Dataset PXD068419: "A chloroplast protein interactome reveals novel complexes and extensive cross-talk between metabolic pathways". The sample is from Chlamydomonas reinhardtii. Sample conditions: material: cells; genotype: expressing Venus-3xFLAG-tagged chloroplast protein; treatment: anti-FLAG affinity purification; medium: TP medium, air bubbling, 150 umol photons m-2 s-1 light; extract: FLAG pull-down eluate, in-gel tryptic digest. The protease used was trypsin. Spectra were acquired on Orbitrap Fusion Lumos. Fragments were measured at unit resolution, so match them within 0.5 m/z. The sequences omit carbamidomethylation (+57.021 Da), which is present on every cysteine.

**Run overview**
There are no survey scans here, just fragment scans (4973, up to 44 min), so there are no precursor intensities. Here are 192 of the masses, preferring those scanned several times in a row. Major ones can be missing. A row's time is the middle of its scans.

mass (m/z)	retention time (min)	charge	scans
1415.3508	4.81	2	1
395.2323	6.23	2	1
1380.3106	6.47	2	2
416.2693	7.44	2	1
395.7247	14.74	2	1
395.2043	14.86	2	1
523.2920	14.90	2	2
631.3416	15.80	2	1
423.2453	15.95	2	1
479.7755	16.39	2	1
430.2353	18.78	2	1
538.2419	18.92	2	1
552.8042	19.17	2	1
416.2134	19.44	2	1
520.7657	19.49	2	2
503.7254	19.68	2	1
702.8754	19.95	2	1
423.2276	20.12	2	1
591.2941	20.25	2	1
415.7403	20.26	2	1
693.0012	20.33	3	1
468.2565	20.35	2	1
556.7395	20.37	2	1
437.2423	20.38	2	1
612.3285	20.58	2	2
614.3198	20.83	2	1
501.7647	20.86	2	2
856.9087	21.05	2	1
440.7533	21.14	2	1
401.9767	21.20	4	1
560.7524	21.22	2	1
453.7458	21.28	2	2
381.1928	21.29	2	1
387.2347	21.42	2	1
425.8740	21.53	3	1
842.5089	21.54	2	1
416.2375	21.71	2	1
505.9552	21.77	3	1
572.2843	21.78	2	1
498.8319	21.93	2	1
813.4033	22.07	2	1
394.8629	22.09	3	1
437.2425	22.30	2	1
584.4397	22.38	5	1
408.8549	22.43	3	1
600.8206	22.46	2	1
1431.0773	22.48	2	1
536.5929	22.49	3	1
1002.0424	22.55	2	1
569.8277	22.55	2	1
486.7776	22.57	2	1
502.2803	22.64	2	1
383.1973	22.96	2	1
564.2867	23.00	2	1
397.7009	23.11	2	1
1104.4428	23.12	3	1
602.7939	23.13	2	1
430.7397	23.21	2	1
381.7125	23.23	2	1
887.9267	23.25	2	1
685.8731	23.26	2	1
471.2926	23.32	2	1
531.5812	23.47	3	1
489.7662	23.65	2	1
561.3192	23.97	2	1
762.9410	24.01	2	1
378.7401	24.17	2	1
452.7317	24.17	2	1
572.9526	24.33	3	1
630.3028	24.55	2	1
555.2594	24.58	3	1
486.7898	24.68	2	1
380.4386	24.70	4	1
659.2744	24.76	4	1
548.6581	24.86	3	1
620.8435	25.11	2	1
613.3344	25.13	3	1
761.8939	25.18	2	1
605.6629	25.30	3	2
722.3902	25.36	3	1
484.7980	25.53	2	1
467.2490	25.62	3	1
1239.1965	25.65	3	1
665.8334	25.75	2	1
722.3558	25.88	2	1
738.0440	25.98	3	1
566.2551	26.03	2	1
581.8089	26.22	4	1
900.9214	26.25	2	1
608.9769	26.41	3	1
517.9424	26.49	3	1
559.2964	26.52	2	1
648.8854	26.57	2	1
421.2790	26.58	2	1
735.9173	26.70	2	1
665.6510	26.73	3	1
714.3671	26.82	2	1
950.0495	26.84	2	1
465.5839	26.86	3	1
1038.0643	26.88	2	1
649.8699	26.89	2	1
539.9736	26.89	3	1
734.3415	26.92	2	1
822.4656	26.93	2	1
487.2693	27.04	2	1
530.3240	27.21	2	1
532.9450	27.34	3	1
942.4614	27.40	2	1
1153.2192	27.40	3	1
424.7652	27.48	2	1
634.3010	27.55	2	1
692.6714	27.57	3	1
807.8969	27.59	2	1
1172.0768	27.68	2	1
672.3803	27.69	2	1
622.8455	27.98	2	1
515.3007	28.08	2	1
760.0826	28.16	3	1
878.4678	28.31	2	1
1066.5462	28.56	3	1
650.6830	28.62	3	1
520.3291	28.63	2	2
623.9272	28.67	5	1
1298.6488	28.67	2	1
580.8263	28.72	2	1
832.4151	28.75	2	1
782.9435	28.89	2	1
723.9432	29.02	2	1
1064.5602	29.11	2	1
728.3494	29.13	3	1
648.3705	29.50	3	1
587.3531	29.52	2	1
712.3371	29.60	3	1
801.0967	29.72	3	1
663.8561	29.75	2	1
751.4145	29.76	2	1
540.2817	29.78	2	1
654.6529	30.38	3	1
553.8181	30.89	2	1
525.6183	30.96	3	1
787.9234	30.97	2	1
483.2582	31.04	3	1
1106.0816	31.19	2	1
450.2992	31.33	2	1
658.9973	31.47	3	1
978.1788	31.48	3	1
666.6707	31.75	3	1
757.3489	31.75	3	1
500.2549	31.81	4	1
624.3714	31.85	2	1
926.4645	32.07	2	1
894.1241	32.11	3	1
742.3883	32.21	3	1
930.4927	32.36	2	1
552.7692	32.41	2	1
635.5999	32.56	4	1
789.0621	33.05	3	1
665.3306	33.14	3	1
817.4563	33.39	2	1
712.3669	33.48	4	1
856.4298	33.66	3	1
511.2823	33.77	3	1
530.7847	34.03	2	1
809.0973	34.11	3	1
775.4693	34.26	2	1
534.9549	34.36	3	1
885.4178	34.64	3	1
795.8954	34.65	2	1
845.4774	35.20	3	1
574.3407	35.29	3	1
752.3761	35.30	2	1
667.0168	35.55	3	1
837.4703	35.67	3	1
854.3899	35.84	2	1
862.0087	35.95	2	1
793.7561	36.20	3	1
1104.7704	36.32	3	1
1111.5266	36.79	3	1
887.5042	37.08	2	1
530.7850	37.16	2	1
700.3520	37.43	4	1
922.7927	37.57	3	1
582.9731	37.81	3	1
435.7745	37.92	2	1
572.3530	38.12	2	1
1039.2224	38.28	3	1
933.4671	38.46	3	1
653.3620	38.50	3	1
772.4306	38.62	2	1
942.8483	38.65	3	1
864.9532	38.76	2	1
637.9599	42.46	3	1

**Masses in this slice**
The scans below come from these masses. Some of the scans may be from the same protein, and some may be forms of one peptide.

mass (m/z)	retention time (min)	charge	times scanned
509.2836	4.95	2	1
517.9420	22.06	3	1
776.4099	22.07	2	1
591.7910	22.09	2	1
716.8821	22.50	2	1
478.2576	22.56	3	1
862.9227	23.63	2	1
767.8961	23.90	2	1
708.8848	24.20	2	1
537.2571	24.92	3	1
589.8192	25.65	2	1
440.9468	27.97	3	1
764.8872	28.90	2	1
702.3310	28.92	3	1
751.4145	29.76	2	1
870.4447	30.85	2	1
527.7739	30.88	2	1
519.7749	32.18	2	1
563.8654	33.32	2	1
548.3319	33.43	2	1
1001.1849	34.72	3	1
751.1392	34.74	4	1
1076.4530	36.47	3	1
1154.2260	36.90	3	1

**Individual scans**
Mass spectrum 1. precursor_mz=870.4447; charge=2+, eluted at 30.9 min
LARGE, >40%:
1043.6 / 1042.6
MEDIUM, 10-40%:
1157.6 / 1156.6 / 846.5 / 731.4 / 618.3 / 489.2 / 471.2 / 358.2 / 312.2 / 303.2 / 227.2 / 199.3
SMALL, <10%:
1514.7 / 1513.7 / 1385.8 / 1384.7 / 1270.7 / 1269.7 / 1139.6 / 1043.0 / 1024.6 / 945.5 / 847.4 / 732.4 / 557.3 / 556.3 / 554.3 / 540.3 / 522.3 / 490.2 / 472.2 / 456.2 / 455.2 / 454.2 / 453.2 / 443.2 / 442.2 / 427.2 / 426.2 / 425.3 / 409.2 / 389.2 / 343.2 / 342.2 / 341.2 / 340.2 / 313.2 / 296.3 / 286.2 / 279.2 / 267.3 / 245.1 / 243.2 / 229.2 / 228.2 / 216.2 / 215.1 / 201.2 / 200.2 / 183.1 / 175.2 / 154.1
Peak labels:
mz,ion
175.2,y1
303.2,y3
489.2,y5
618.3,y6
731.4,y7
846.5,y8
945.5,y9
1042.6,y10
1156.6,y11
1269.7,y12
1384.7,y13
1513.7,y14
227.2,b2
471.2,b4
215.1,y2-NH3
286.2,y3-NH3
1024.6,y10-H2O
1139.6,y11-NH3
453.2,b4-H2O
199.3,a2
443.2,a4
490.2,y5 M+1
732.4,y7 M+1
847.4,y8 M+1
1157.6,y11 M+1
1270.7,y12 M+1
1385.8,y13 M+1
1514.7,y14 M+1
First choice: LLEDLNPVDIEGEAGR [near certain]

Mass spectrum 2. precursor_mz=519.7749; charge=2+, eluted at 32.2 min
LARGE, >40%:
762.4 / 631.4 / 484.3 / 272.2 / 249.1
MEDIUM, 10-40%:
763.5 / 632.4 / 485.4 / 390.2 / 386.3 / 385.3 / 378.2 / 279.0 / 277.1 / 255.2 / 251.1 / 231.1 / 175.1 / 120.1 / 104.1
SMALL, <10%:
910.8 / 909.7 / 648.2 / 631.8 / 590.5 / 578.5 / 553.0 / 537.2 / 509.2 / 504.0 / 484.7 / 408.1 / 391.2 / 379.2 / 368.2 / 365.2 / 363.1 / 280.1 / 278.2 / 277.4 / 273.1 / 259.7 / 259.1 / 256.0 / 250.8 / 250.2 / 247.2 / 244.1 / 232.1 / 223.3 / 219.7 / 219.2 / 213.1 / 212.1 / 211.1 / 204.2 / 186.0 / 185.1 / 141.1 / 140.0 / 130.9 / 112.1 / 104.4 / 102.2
Peak labels:
mz,ion
175.1,y1
272.2,y2
385.3,y3
484.3,y4
631.4,y5
762.4,y6
277.1,b2
408.1,b3
255.2,y2-NH3
368.2,y3-NH3
259.1,b2-H2O
390.2,b3-H2O
537.2,b4-H2O
249.1,a2
104.1,immonium M
120.1,immonium F
386.3,y3 M+1
763.5,y6 M+1
First choice: EFMFVIPR [near certain]

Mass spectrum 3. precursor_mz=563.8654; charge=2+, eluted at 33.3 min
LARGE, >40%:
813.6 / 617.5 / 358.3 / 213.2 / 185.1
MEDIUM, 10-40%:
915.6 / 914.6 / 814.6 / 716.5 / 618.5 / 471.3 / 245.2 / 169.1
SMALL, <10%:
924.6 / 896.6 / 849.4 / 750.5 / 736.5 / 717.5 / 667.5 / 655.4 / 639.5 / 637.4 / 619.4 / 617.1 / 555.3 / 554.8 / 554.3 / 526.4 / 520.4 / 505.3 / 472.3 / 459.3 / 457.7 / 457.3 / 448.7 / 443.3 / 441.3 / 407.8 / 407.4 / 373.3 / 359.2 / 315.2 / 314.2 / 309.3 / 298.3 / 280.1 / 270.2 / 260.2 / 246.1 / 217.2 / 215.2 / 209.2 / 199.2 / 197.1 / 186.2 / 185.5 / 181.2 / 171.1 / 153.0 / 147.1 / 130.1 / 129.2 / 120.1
Peak labels:
mz,ion
147.1,y1
260.2,y2
373.3,y3
520.4,y4
617.5,y5
309.3,y5^2+
716.5,y6
813.6,y7
407.4,y7^2+
914.6,y8
213.2,b2
314.2,b3
129.2,y1-H2O
896.6,y8-H2O
736.5,b7-H2O
185.1,a2
120.1,immonium F
618.5,y5 M+1
717.5,y6 M+1
814.6,y7 M+1
915.6,y8 M+1
First choice: VLTPVPFLLK [near certain]

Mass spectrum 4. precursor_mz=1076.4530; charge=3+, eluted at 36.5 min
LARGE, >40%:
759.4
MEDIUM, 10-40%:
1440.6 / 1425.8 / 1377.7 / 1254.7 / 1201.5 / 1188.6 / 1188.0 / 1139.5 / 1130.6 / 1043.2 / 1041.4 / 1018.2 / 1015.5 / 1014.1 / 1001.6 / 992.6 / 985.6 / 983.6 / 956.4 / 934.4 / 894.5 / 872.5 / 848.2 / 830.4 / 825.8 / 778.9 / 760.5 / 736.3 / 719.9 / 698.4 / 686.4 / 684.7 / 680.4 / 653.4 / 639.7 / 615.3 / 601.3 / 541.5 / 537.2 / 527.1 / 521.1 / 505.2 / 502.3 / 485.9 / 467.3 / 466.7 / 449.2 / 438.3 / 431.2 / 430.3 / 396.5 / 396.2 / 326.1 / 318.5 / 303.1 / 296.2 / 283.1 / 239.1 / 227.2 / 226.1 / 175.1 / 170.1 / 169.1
Peak labels: none made
First choice: unidentified

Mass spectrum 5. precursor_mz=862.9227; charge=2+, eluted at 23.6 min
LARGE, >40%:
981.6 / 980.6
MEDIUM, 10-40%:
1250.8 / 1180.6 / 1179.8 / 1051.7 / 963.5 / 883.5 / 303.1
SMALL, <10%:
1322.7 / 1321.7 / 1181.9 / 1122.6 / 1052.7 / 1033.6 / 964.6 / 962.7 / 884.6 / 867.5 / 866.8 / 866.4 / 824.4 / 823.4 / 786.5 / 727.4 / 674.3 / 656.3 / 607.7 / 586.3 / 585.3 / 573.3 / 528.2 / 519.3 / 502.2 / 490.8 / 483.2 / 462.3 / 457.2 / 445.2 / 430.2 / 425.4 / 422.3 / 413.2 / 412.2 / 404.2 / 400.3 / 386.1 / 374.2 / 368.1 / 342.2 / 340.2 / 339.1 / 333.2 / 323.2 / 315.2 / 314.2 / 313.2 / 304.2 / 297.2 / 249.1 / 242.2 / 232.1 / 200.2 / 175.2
Peak labels:
mz,ion
175.2,y1
304.2,y2
462.3,y4
786.5,y8
883.5,y9
980.6,y10
490.8,y10^2+
1051.7,y11
1122.6,y12
1179.8,y13
1250.8,y14
1321.7,y15
333.2,b3
404.2,b4
674.3,b8
445.2,y4-NH3
963.5,y10-NH3
1033.6,y11-H2O
315.2,b3-H2O
386.1,b4-H2O
457.2,b5-H2O
528.2,b6-H2O
585.3,b7-H2O
656.3,b8-H2O
727.4,b9-H2O
824.4,b10-H2O
884.6,y9 M+1
964.6,y10-NH3 M+1
981.6,y10 M+1
1052.7,y11 M+1
1180.6,y13 M+1
First choice: TACAAAGAAPPPGAVSAER [near certain]

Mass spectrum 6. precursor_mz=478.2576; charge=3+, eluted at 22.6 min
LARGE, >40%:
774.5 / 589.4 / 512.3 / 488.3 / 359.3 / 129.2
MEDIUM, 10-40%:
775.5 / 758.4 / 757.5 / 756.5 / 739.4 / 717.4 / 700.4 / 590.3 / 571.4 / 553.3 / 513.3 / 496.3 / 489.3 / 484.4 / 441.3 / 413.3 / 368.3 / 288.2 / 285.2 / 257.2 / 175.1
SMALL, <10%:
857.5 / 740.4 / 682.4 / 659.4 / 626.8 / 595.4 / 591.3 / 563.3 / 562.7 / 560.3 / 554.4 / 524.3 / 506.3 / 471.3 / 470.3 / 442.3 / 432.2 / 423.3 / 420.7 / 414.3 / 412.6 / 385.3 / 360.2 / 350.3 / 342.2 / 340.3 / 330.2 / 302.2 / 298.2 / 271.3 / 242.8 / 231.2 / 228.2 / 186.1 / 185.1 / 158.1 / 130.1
Peak labels:
mz,ion
175.1,y1
288.2,y2
359.3,y3
488.3,y4
589.4,y5
717.4,y6
774.5,y7
228.2,b2
285.2,b3
342.2,b4
512.3,b6
659.4,b7
330.2,b7^2+
158.1,y1-NH3
271.3,y2-NH3
470.3,y4-H2O
571.4,y5-H2O
700.4,y6-NH3
257.2,a3 or b6^2+
360.2,y3 M+1
489.3,y4 M+1
513.3,b6 M+1
590.3,y5 M+1
775.5,y7 M+1
First choice: VKGGGLM(ox)GQTEAIR [near certain]

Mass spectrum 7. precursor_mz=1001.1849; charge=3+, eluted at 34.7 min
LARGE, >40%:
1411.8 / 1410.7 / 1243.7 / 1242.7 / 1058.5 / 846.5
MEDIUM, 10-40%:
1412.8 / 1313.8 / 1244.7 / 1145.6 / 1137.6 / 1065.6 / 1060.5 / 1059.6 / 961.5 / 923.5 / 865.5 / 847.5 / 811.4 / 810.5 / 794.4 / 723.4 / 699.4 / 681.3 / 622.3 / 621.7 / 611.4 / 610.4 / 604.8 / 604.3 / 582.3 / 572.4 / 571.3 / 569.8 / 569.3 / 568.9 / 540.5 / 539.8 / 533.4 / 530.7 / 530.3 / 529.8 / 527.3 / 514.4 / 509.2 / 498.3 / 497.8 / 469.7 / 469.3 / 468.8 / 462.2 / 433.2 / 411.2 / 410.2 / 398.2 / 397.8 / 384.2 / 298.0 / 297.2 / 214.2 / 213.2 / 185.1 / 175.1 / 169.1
Peak labels:
mz,ion
175.1,y1
514.4,y4
571.3,y5
699.4,y6
846.5,y7
961.5,y8
1058.5,y9
529.8,y9^2+
1145.6,y10
1242.7,y11
1313.8,y12
1410.7,y13
610.4,b6
810.5,b8
923.5,b9
1065.6,b11
723.4,b17-H2O^2+
469.3,a5
572.4,y5 M+1
611.4,b6 M+1
811.4,b8 M+1
847.5,y7 M+1
1059.6,y9 M+1
1243.7,y11 M+1
1411.8,y13 M+1
First choice: LSPAQIEAIAAAAAAGGGAPAPSPDFQGPLER [near certain]

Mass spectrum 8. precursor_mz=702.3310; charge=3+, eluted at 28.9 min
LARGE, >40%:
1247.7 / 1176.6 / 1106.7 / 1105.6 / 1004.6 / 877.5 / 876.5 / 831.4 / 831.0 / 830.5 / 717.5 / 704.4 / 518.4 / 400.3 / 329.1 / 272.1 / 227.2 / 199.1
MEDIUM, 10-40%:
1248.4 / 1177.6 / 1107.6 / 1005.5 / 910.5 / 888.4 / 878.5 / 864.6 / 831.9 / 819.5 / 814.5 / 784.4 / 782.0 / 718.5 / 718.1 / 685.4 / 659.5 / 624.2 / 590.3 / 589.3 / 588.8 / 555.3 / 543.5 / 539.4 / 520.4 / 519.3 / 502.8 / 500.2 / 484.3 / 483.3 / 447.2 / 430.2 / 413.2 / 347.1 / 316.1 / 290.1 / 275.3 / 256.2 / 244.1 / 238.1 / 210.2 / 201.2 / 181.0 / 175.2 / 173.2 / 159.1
Peak labels:
mz,ion
175.2,y1
210.2,y3^2+
518.4,y4
704.4,y6
819.5,y7
876.5,y8
1004.6,y9
502.8,y9^2+
1105.6,y10
1176.6,y11
589.3,y11^2+
1247.7,y12
624.2,y12^2+
717.5,y13^2+
782.0,y14^2+
830.5,y15^2+
659.5,y18^3+
290.1,b2
347.1,b3
329.1,b3-H2O
159.1,immonium W
519.3,y4 M+1
877.5,y8 M+1
1005.5,y9 M+1
1177.6,y11 M+1
First choice: ECGVPEWAATKGDADVLMR [near certain]

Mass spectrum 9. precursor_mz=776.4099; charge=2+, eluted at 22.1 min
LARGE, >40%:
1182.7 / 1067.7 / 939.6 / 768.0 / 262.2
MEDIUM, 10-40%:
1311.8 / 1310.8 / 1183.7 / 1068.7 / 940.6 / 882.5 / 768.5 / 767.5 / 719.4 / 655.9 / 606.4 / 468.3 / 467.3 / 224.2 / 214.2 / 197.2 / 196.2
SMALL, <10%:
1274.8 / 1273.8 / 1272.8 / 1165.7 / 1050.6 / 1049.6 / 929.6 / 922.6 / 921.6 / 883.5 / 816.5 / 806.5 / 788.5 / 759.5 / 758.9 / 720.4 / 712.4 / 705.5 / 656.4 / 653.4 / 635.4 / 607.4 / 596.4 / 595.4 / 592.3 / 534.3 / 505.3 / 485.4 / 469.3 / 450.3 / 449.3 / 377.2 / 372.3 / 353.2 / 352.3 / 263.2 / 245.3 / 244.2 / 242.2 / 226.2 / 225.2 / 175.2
Peak labels:
mz,ion
175.2,y1
262.2,y2
377.2,y3
505.3,y4
606.4,y5
719.4,y6
882.5,y7
939.6,y8
1067.7,y9
534.3,y9^2+
1182.7,y10
1310.8,y11
655.9,y11^2+
712.4,y12^2+
242.2,b2
485.4,b4
244.2,y2-H2O
921.6,y8-H2O
922.6,y8-NH3
1049.6,y9-H2O
1165.7,y10-NH3
224.2,b2-H2O
352.3,b3-H2O
467.3,b4-H2O
468.3,b4-NH3
595.4,b5-H2O
596.4,b5-NH3
653.4,b6-NH3
816.5,b7-NH3
929.6,b8-NH3
1272.8,b11-H2O
1273.8,b11-NH3
214.2,a2
767.5,p-H2O^2+
469.3,b4-NH3 M+1
607.4,y5 M+1
720.4,y6 M+1
883.5,y7 M+1
940.6,y8 M+1
1068.7,y9 M+1
1183.7,y10 M+1
1274.8,b11-NH3 M+1
1311.8,y11 M+1
First choice: QLKDKGYLTQDSR [near certain]

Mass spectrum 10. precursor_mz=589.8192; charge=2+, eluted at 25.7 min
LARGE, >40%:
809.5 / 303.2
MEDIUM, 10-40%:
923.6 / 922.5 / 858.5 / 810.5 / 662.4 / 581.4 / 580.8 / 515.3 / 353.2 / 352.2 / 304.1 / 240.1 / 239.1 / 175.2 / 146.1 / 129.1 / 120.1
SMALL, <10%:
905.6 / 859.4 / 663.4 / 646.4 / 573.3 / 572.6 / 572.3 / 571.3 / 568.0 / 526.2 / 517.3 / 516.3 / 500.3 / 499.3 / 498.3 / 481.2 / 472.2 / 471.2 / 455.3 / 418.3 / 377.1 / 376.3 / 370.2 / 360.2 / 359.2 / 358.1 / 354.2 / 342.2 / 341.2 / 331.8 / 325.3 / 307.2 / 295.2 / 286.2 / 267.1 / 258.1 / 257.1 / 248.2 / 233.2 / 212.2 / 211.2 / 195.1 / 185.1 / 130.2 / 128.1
Peak labels:
mz,ion
175.2,y1
303.2,y2
418.3,y3
515.3,y4
662.4,y5
331.8,y5^2+
809.5,y6
922.5,y7
257.1,b2
370.2,b3
286.2,y2-NH3
498.3,y4-NH3
905.6,y7-NH3
239.1,b2-H2O
240.1,b2-NH3
352.2,b3-H2O
353.2,b3-NH3
646.4,b5-H2O
858.5,b7-H2O
580.8,p-H2O^2+
120.1,immonium F
354.2,b3-NH3 M+1
516.3,y4 M+1
663.4,y5 M+1
810.5,y6 M+1
923.6,y7 M+1
First choice: QQLFFPDKR [near certain]

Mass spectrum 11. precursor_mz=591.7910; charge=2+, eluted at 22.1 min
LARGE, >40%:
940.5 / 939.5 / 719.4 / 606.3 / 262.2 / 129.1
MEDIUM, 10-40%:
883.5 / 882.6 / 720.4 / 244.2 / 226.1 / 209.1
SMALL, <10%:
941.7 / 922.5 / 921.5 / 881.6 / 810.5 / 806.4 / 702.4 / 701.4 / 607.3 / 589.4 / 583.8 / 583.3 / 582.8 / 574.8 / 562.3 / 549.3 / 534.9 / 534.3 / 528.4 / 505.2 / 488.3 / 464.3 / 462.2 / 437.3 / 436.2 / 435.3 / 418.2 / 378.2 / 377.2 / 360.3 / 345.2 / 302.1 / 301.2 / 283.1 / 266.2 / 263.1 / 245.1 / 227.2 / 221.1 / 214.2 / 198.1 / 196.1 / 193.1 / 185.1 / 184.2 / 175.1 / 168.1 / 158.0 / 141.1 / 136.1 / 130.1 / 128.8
Against scan 9, the neutral mass is about 369.24 Da lighter. Recurring here: scan 9's y2, y3, y4, y5, y6, y7, y8 and y9^2+.
Peak labels:
mz,ion
175.1,y1
262.2,y2
377.2,y3
505.2,y4
606.3,y5
719.4,y6
882.6,y7
939.5,y8
534.3,y9^2+
244.2,b2
301.2,b3
464.3,b4
806.4,b7
488.3,y4-NH3
589.4,y5-NH3
701.4,y6-H2O
702.4,y6-NH3
922.5,y8-NH3
226.1,b2-H2O
283.1,b3-H2O
436.2,a4
549.3,a5
136.1,immonium Y
378.2,y3 M+1
607.3,y5 M+1
720.4,y6 M+1
883.5,y7 M+1
940.5,y8 M+1
First choice: DKGYLTQDSR [near certain]

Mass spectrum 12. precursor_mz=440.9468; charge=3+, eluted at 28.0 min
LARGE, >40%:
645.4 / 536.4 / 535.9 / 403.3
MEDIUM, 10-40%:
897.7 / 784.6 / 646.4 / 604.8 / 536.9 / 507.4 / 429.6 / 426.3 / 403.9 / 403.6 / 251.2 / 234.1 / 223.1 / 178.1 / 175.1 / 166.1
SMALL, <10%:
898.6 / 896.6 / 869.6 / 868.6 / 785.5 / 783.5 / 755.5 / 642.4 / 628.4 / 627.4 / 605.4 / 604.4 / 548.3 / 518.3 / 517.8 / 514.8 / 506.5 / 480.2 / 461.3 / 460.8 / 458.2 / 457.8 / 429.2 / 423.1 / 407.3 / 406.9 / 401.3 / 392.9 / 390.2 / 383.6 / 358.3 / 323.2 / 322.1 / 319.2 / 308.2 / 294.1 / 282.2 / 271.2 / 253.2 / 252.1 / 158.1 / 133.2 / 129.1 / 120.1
Peak labels:
mz,ion
175.1,y1
548.3,y4
645.4,y5
323.2,y5^2+
457.8,y7^2+
507.4,y8^2+
535.9,y9^2+
604.8,y10^2+
403.3,y10^3+
251.2,b2
308.2,b3
407.3,b4
460.8,b8^2+
158.1,y1-NH3
271.2,y2-NH3
784.6,y6-NH3
897.7,y7-NH3
223.1,a2
120.1,immonium F
646.4,y5 M+1
785.5,y6-NH3 M+1
898.6,y7-NH3 M+1
First choice: LHGVLRPFLLR [near certain]

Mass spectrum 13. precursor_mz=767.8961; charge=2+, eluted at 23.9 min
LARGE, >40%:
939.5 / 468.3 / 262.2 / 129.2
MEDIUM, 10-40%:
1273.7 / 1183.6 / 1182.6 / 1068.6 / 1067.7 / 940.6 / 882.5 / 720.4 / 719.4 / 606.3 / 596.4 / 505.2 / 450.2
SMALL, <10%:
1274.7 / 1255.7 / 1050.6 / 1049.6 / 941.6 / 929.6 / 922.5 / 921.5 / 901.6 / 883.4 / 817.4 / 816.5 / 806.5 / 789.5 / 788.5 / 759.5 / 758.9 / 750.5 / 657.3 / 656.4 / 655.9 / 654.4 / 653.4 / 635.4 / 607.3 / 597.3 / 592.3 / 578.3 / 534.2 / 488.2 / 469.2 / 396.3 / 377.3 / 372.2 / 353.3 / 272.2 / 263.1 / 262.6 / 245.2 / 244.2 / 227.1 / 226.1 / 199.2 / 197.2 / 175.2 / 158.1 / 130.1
Relative to scan 9, this peptide measures about 17.03 Da lighter. Recurring here: that scan's y4, y5, y6, y7, y8, y9, y10 and y11^2+. Shifted by that mass: scan 9's b4 to 468.3.
Peak labels:
mz,ion
175.2,y1
262.2,y2
377.3,y3
505.2,y4
606.3,y5
719.4,y6
882.5,y7
939.5,y8
1067.7,y9
1182.6,y10
655.9,y11^2+
353.3,b3
468.3,b4
596.4,b5
653.4,b6
816.5,b7
929.6,b8
1273.7,b11
158.1,y1-NH3
244.2,y2-H2O
488.2,y4-NH3
921.5,y8-H2O
1049.6,y9-H2O
450.2,b4-H2O
578.3,b5-H2O
635.4,b6-H2O
1255.7,b11-H2O
197.2,a2
788.5,a7
901.6,a8
758.9,p-H2O^2+
469.2,b4 M+1
597.3,b5 M+1
607.3,y5 M+1
654.4,b6 M+1
720.4,y6 M+1
817.4,b7 M+1
883.4,y7 M+1
940.6,y8 M+1
1068.6,y9 M+1
1183.6,y10 M+1
1274.7,b11 M+1
First choice: (pyro)-QLKDKGYLTQDSR [near certain]

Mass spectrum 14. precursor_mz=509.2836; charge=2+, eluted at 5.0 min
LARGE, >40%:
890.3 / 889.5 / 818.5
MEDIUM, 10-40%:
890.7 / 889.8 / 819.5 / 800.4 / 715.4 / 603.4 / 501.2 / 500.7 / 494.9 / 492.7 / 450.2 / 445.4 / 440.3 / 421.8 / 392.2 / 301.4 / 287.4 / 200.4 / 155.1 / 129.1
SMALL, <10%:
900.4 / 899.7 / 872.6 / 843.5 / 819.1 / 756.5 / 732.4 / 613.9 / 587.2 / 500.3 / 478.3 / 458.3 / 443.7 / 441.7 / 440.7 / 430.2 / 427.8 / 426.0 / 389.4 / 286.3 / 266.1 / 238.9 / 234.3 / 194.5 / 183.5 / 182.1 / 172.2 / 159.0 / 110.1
Peak labels:
mz,ion
440.3,y3
603.4,y4
818.5,y6
889.5,y7
445.4,y7^2+
200.4,b2
287.4,b3
715.4,b6
843.5,b7
286.3,y2-NH3
800.4,y6-H2O
872.6,y7-NH3
182.1,b2-H2O
172.2,a2
500.3,p-H2O^2+
501.2,p-NH3^2+
110.1,immonium H
First choice: KASQYHKR [near certain]

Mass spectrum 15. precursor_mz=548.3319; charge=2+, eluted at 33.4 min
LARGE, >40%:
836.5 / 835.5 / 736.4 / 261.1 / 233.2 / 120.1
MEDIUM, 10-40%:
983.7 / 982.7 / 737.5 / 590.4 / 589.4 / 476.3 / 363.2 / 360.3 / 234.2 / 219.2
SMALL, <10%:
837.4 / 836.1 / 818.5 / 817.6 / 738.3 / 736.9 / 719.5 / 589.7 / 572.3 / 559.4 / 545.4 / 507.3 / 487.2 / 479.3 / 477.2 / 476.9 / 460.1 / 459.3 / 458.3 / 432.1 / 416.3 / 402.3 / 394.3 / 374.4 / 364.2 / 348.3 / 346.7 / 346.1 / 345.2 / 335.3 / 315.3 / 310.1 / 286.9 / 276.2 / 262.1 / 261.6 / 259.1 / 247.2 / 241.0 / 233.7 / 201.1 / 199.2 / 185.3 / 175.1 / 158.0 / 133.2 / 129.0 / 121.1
Peak labels:
mz,ion
175.1,y1
276.2,y2
363.2,y3
476.3,y4
589.4,y5
736.4,y6
835.5,y7
982.7,y8
261.1,b2
360.3,b3
507.3,b4
259.1,y2-NH3
345.2,y3-H2O
346.1,y3-NH3
459.3,y4-NH3
572.3,y5-NH3
719.5,y6-NH3
818.5,y7-NH3
233.2,a2
120.1,immonium F
364.2,y3 M+1
460.1,y4-NH3 M+1
983.7,y8 M+1
First choice: IFVFILSTR [near certain]

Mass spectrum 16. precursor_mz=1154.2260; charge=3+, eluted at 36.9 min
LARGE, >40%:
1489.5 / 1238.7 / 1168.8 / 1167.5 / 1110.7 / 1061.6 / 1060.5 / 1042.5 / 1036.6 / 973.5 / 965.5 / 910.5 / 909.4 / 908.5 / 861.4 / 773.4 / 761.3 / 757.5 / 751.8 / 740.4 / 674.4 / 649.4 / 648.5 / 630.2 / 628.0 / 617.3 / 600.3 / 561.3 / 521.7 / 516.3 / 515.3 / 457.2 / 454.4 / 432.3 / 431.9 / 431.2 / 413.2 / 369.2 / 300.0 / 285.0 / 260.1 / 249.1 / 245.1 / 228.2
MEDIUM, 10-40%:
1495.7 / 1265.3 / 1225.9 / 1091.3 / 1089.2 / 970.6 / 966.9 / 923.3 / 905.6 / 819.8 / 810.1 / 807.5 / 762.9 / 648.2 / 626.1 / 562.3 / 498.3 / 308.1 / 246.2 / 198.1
Peak labels:
mz,ion
246.2,y2
431.2,y4
617.3,y6
674.4,y7
761.3,y8
908.5,y9
1036.6,y10
1167.5,y11
1495.7,y14
561.3,b5
973.5,b9
1060.5,b10
1091.3,b20^2+
228.2,y2-H2O
1042.5,b10-H2O
909.4,y9 M+1
1061.6,b10 M+1
First choice: KADM(ox)VSPDLSLTNLESTFTNLMQFSGGENAVK [very likely]

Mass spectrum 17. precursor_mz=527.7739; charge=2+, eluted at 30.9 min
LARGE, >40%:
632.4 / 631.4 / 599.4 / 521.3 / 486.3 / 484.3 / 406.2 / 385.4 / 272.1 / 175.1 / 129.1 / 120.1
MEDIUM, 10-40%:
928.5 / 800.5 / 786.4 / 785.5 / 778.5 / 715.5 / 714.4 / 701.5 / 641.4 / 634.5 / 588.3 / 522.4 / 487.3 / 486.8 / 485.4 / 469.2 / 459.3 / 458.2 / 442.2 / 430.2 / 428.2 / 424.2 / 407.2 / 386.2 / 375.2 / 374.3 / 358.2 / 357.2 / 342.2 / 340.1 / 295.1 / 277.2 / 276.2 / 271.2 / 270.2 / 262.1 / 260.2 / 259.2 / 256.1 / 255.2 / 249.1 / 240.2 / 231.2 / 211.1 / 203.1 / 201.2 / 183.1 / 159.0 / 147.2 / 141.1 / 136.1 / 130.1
Compared with scan 2, the neutral mass is about 16.00 Da heavier. Recurring here: scan 2's b2, y1, y2, y3, y4 and y5. Moved by the same mass: that scan's b3 to 424.2, y6 to 778.5.
Peak labels:
mz,ion
175.1,y1
272.1,y2
385.4,y3
484.3,y4
631.4,y5
778.5,y6
277.2,b2
424.2,b3
259.2,b2-H2O
406.2,b3-H2O
249.1,a2
120.1,immonium F
386.2,y3 M+1
407.2,b3-H2O M+1
632.4,y5 M+1
First choice: EFM(ox)FVIPR [near certain]

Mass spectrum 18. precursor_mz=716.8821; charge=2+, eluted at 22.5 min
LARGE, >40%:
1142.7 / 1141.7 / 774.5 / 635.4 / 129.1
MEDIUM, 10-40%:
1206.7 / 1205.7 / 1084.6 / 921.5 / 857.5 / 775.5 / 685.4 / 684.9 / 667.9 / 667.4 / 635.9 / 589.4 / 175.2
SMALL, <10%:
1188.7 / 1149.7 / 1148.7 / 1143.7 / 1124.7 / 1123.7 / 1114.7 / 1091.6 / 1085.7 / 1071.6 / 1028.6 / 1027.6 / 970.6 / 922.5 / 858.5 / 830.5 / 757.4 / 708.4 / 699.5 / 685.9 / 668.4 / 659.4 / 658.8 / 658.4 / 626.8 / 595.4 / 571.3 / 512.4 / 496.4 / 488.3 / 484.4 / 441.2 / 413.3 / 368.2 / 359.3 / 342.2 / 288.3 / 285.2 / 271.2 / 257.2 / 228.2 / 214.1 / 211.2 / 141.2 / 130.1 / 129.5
The same neutral mass as scan 6, at another charge and at about the same time. Shared peaks include that scan's b6, b7, y1, y2, y3, y4, y5 and y7.
Peak labels:
mz,ion
175.2,y1
288.3,y2
359.3,y3
488.3,y4
589.4,y5
774.5,y7
921.5,y8
1091.6,y10
1148.7,y11
1205.7,y12
667.4,y13^2+
228.2,b2
285.2,b3
512.4,b6
659.4,b7
271.2,y2-NH3
571.3,y5-H2O
757.4,y7-NH3
1188.7,y12-NH3
211.2,b2-NH3
257.2,a3
484.4,a6
775.5,y7 M+1
922.5,y8 M+1
1149.7,y11 M+1
1206.7,y12 M+1
First choice: VKGGGLM(ox)GQTEAIR [near certain]

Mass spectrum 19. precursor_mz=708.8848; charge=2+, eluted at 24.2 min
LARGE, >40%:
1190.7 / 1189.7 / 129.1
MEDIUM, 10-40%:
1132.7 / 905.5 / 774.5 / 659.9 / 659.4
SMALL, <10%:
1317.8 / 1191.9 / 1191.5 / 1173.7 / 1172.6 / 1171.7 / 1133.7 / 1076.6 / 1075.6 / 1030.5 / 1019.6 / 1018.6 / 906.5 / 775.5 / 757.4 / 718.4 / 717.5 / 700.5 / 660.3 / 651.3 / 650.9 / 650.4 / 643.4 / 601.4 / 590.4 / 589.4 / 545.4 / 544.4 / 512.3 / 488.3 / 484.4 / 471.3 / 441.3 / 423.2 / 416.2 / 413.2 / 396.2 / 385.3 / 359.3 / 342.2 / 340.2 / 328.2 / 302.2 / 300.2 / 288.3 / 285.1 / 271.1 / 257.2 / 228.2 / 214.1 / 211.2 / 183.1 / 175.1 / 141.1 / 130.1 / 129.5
Relative to scan 18, the neutral mass is about 15.99 Da lighter. Recurring here: scan 18's b3, b6, y1, y2, y3, y4, y5 and y7. Moved by the same mass: that scan's b7 to 643.4, y8 to 905.5, y10 to 1075.6, y11 to 1132.7, y12 to 1189.7.
Peak labels:
mz,ion
175.1,y1
288.3,y2
359.3,y3
488.3,y4
589.4,y5
717.5,y6
774.5,y7
905.5,y8
1018.6,y9
1075.6,y10
1132.7,y11
1189.7,y12
1317.8,y13
659.4,y13^2+
228.2,b2
285.1,b3
512.3,b6
643.4,b7
757.4,y7-NH3
1171.7,y12-H2O
650.4,y13-H2O^2+
211.2,b2-NH3
257.2,a3
484.4,a6
590.4,y5 M+1
718.4,y6 M+1
775.5,y7 M+1
906.5,y8 M+1
1019.6,y9 M+1
1076.6,y10 M+1
1133.7,y11 M+1
1190.7,y12 M+1
First choice: VKGGGLMGQTEAIR [near certain]

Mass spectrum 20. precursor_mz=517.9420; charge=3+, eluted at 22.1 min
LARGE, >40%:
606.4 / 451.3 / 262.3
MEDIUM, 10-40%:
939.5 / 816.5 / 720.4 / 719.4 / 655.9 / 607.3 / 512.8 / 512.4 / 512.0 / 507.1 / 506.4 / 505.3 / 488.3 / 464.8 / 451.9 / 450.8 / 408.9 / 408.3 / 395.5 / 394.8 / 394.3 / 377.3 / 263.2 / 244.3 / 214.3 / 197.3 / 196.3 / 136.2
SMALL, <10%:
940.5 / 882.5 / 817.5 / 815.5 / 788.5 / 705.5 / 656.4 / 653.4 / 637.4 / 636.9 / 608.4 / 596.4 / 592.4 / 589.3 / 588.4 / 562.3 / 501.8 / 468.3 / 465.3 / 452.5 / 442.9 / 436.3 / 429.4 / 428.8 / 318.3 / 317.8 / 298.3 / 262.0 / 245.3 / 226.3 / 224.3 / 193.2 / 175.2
Same neutral mass as scan 9, in a different charge state and at about the same time. Shared peaks include scan 9's y2, y3, y4, y5, y6, y7, y8 and y11^2+.
Peak labels:
mz,ion
175.2,y1
262.3,y2
377.3,y3
505.3,y4
606.4,y5
719.4,y6
882.5,y7
939.5,y8
655.9,y11^2+
488.3,y4-NH3
589.3,y5-NH3
468.3,b4-NH3
596.4,b5-NH3
653.4,b6-NH3
815.5,b7-H2O
816.5,b7-NH3
408.3,b7-H2O^2+
464.8,b8-H2O^2+
636.9,b11-H2O^2+
214.3,a2
224.3,b2-H2O or b6^3+
244.3,y2-H2O or y4-H2O^2+
512.4,p-H2O^3+
136.2,immonium Y
607.3,y5 M+1
720.4,y6 M+1
817.5,b7-NH3 M+1
940.5,y8 M+1
First choice: QLKDKGYLTQDSR [near certain]

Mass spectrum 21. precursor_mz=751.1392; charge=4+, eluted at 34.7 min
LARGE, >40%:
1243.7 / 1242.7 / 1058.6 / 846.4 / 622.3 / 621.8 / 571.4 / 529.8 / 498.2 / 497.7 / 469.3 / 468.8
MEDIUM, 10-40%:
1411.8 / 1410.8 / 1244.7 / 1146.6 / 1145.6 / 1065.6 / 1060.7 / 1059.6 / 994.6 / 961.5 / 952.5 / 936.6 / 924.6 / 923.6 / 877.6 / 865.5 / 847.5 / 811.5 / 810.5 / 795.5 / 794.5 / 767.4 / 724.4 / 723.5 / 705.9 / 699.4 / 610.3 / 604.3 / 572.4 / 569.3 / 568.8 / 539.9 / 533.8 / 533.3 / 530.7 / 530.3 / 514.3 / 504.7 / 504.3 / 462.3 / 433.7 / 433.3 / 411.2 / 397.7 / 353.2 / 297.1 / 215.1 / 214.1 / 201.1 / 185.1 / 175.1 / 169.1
The same neutral mass as scan 7, in a different charge state and at about the same time. The peaks in common include scan 7's y6, y7, y8, y9, y9^2+, y10, y11 and y13.
Peak labels:
mz,ion
175.1,y1
514.3,y4
571.4,y5
699.4,y6
846.4,y7
961.5,y8
1058.6,y9
529.8,y9^2+
1145.6,y10
1242.7,y11
1410.8,y13
705.9,y13^2+
201.1,b2
610.3,b6
810.5,b8
923.6,b9
994.6,b10
1065.6,b11
924.6,y20-H2O^2+
723.5,b17-H2O^2+
572.4,y5 M+1
1059.6,y9 M+1
1146.6,y10 M+1
1411.8,y13 M+1
First choice: LSPAQIEAIAAAAAAGGGAPAPSPDFQGPLER [near certain]

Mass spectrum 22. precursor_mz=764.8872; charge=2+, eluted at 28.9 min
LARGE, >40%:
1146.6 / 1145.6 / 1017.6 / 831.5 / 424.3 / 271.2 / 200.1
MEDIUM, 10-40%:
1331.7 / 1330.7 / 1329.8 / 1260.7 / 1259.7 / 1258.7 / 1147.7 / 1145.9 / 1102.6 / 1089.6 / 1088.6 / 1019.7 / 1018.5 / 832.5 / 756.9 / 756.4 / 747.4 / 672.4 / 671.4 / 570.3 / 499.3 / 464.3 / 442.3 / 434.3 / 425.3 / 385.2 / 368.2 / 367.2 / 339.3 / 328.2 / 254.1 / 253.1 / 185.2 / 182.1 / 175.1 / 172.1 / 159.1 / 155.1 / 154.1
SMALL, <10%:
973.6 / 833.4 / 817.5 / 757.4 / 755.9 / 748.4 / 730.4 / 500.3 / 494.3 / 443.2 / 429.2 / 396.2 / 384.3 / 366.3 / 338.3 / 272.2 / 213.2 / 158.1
Peak labels:
mz,ion
175.1,y1
385.2,y3
442.3,y4
499.3,y5
570.3,y6
671.4,y7
831.5,y8
1017.6,y9
1088.6,y10
1145.6,y11
1258.7,y12
1329.8,y13
200.1,b2
271.2,b3
384.3,b4
158.1,y1-NH3
182.1,b2-H2O
253.1,b3-H2O
366.3,b4-H2O
367.2,b4-NH3
494.3,b6-H2O
172.1,a2
424.3,y4-H2O or b5-NH3
755.9,p-H2O^2+
159.1,immonium W
500.3,y5 M+1
672.4,y7 M+1
832.5,y8 M+1
1018.5,y9 M+1
1089.6,y10 M+1
1259.7,y12 M+1
1330.7,y13 M+1
First choice: QAALGAWCTAGGPLR [near certain]

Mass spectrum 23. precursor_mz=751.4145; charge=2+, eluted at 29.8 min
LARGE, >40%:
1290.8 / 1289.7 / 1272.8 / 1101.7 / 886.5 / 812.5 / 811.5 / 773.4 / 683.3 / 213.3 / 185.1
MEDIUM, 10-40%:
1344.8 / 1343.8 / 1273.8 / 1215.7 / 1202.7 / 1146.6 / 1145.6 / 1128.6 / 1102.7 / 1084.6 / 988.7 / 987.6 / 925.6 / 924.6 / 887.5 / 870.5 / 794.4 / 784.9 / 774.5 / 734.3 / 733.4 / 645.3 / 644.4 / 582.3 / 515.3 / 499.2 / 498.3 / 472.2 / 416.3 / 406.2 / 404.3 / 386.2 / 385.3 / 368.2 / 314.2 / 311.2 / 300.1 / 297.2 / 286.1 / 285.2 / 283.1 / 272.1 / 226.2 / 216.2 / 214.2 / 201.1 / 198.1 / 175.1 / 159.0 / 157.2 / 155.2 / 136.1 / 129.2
Peak labels:
mz,ion
175.1,y1
644.4,y5
773.4,y6
886.5,y7
987.6,y8
1101.7,y9
1202.7,y10
1289.7,y11
213.3,b2
300.1,b3
157.2,y1-H2O
498.3,b5-NH3
185.1,a2
515.3,b5 or y4
1084.6,b10-NH3 or y9-NH3
774.5,y6 M+1
887.5,y7 M+1
988.7,y8 M+1
1102.7,y9 M+1
1290.8,y11 M+1
First choice: LVSTNTIEENILR [near certain]

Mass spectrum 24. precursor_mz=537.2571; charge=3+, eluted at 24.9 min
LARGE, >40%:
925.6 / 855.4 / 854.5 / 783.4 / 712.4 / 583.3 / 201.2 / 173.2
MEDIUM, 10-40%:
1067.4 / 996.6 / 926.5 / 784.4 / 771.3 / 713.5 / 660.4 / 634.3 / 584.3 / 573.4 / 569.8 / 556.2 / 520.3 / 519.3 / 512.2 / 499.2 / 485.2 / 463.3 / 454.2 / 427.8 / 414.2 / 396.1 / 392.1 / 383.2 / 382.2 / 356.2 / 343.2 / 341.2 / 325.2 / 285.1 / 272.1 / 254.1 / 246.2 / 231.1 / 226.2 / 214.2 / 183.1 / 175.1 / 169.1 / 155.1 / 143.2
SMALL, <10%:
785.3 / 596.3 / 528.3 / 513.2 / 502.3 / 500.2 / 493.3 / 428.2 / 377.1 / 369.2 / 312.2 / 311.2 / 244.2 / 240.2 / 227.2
Peak labels:
mz,ion
175.1,y1
246.2,y2
383.2,y3
512.2,y4
583.3,y5
712.4,y6
783.4,y7
854.5,y8
427.8,y8^2+
925.6,y9
463.3,y9^2+
996.6,y10
1067.4,y11
569.8,y12^2+
201.2,b2
272.1,b3
343.2,b8^2+
414.2,b10^2+
183.1,b2-H2O
173.2,a2
244.2,a3
454.2,b5-H2O or y9-H2O^2+
596.3,b7-H2O or y13-H2O^2+
584.3,y5 M+1
713.5,y6 M+1
784.4,y7 M+1
855.4,y8 M+1
926.5,y9 M+1
First choice: EAAEAAAAAAAEAEHAR [near certain]

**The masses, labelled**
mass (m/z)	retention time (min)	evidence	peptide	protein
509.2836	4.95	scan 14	KASQYHKR	rps9
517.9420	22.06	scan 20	QLKDKGYLTQDSR	rps9
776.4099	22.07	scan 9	QLKDKGYLTQDSR	rps9
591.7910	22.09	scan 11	DKGYLTQDSR	rps9
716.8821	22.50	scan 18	VKGGGLM(ox)GQTEAIR	rps9
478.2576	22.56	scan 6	VKGGGLM(ox)GQTEAIR	rps9
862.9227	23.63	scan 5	TACAAAGAAPPPGAVSAER	Uncharacterized protein (A0A2K3CXU2)
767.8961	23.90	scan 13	(pyro)-QLKDKGYLTQDSR	rps9
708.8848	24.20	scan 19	VKGGGLMGQTEAIR	rps9
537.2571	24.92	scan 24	EAAEAAAAAAAEAEHAR	Uncharacterized protein (A0A2K3CXU2)
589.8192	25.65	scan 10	QQLFFPDKR	Uncharacterized protein (A0A2K3CXU2)
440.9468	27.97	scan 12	LHGVLRPFLLR	Uncharacterized protein (A0A2K3CXU2)
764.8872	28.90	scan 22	QAALGAWCTAGGPLR	Uncharacterized protein (A0A2K3CXU2)
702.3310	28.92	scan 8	ECGVPEWAATKGDADVLMR	Uncharacterized protein (A0A2K3CXU2)
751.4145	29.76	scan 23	LVSTNTIEENILR	Uncharacterized protein (A0A2K3CXU2)
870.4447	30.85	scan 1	LLEDLNPVDIEGEAGR	Uncharacterized protein (A0A2K3CXU2)
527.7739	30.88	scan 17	EFM(ox)FVIPR	Uncharacterized protein (A0A2K3CXU2)
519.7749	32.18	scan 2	EFMFVIPR	Uncharacterized protein (A0A2K3CXU2)
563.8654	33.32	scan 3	VLTPVPFLLK	Uncharacterized protein (A0A2K3CXU2)
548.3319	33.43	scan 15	IFVFILSTR	Uncharacterized protein (A0A2K3CXU2)
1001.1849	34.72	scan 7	LSPAQIEAIAAAAAAGGGAPAPSPDFQGPLER	Uncharacterized protein (A0A2K3CXU2)
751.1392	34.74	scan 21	LSPAQIEAIAAAAAAGGGAPAPSPDFQGPLER	Uncharacterized protein (A0A2K3CXU2)
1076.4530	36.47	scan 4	unassigned	-
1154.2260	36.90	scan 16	KADM(ox)VSPDLSLTNLESTFTNLMQFSGGENAVK	rps9

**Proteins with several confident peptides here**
- Scans 1, 2, 3, 5, 7, 8, 10, 12, 15, 17, 21, 22, 23 and 24: 12 peptides of Uncharacterized protein (CHLRE_14g618860v5, A0A2K3CXU2). These scans cover residues 1130-1139, 1339-1349, 1453-1484, 1545-1563, 1786-1793, 1819-1833, 1839-1847, 1922-1930, 1977-1989, 2191-2206, 2269-2285 and 2528-2546 of its 2927 residues.
- Scans 6, 9, 11, 13, 14, 16, 18, 19 and 20: 5 peptides of Small ribosomal subunit protein uS9c (rps9, O20029). These scans cover residues 60-91, 98-111, 158-170 and 184-191 of its 191 residues.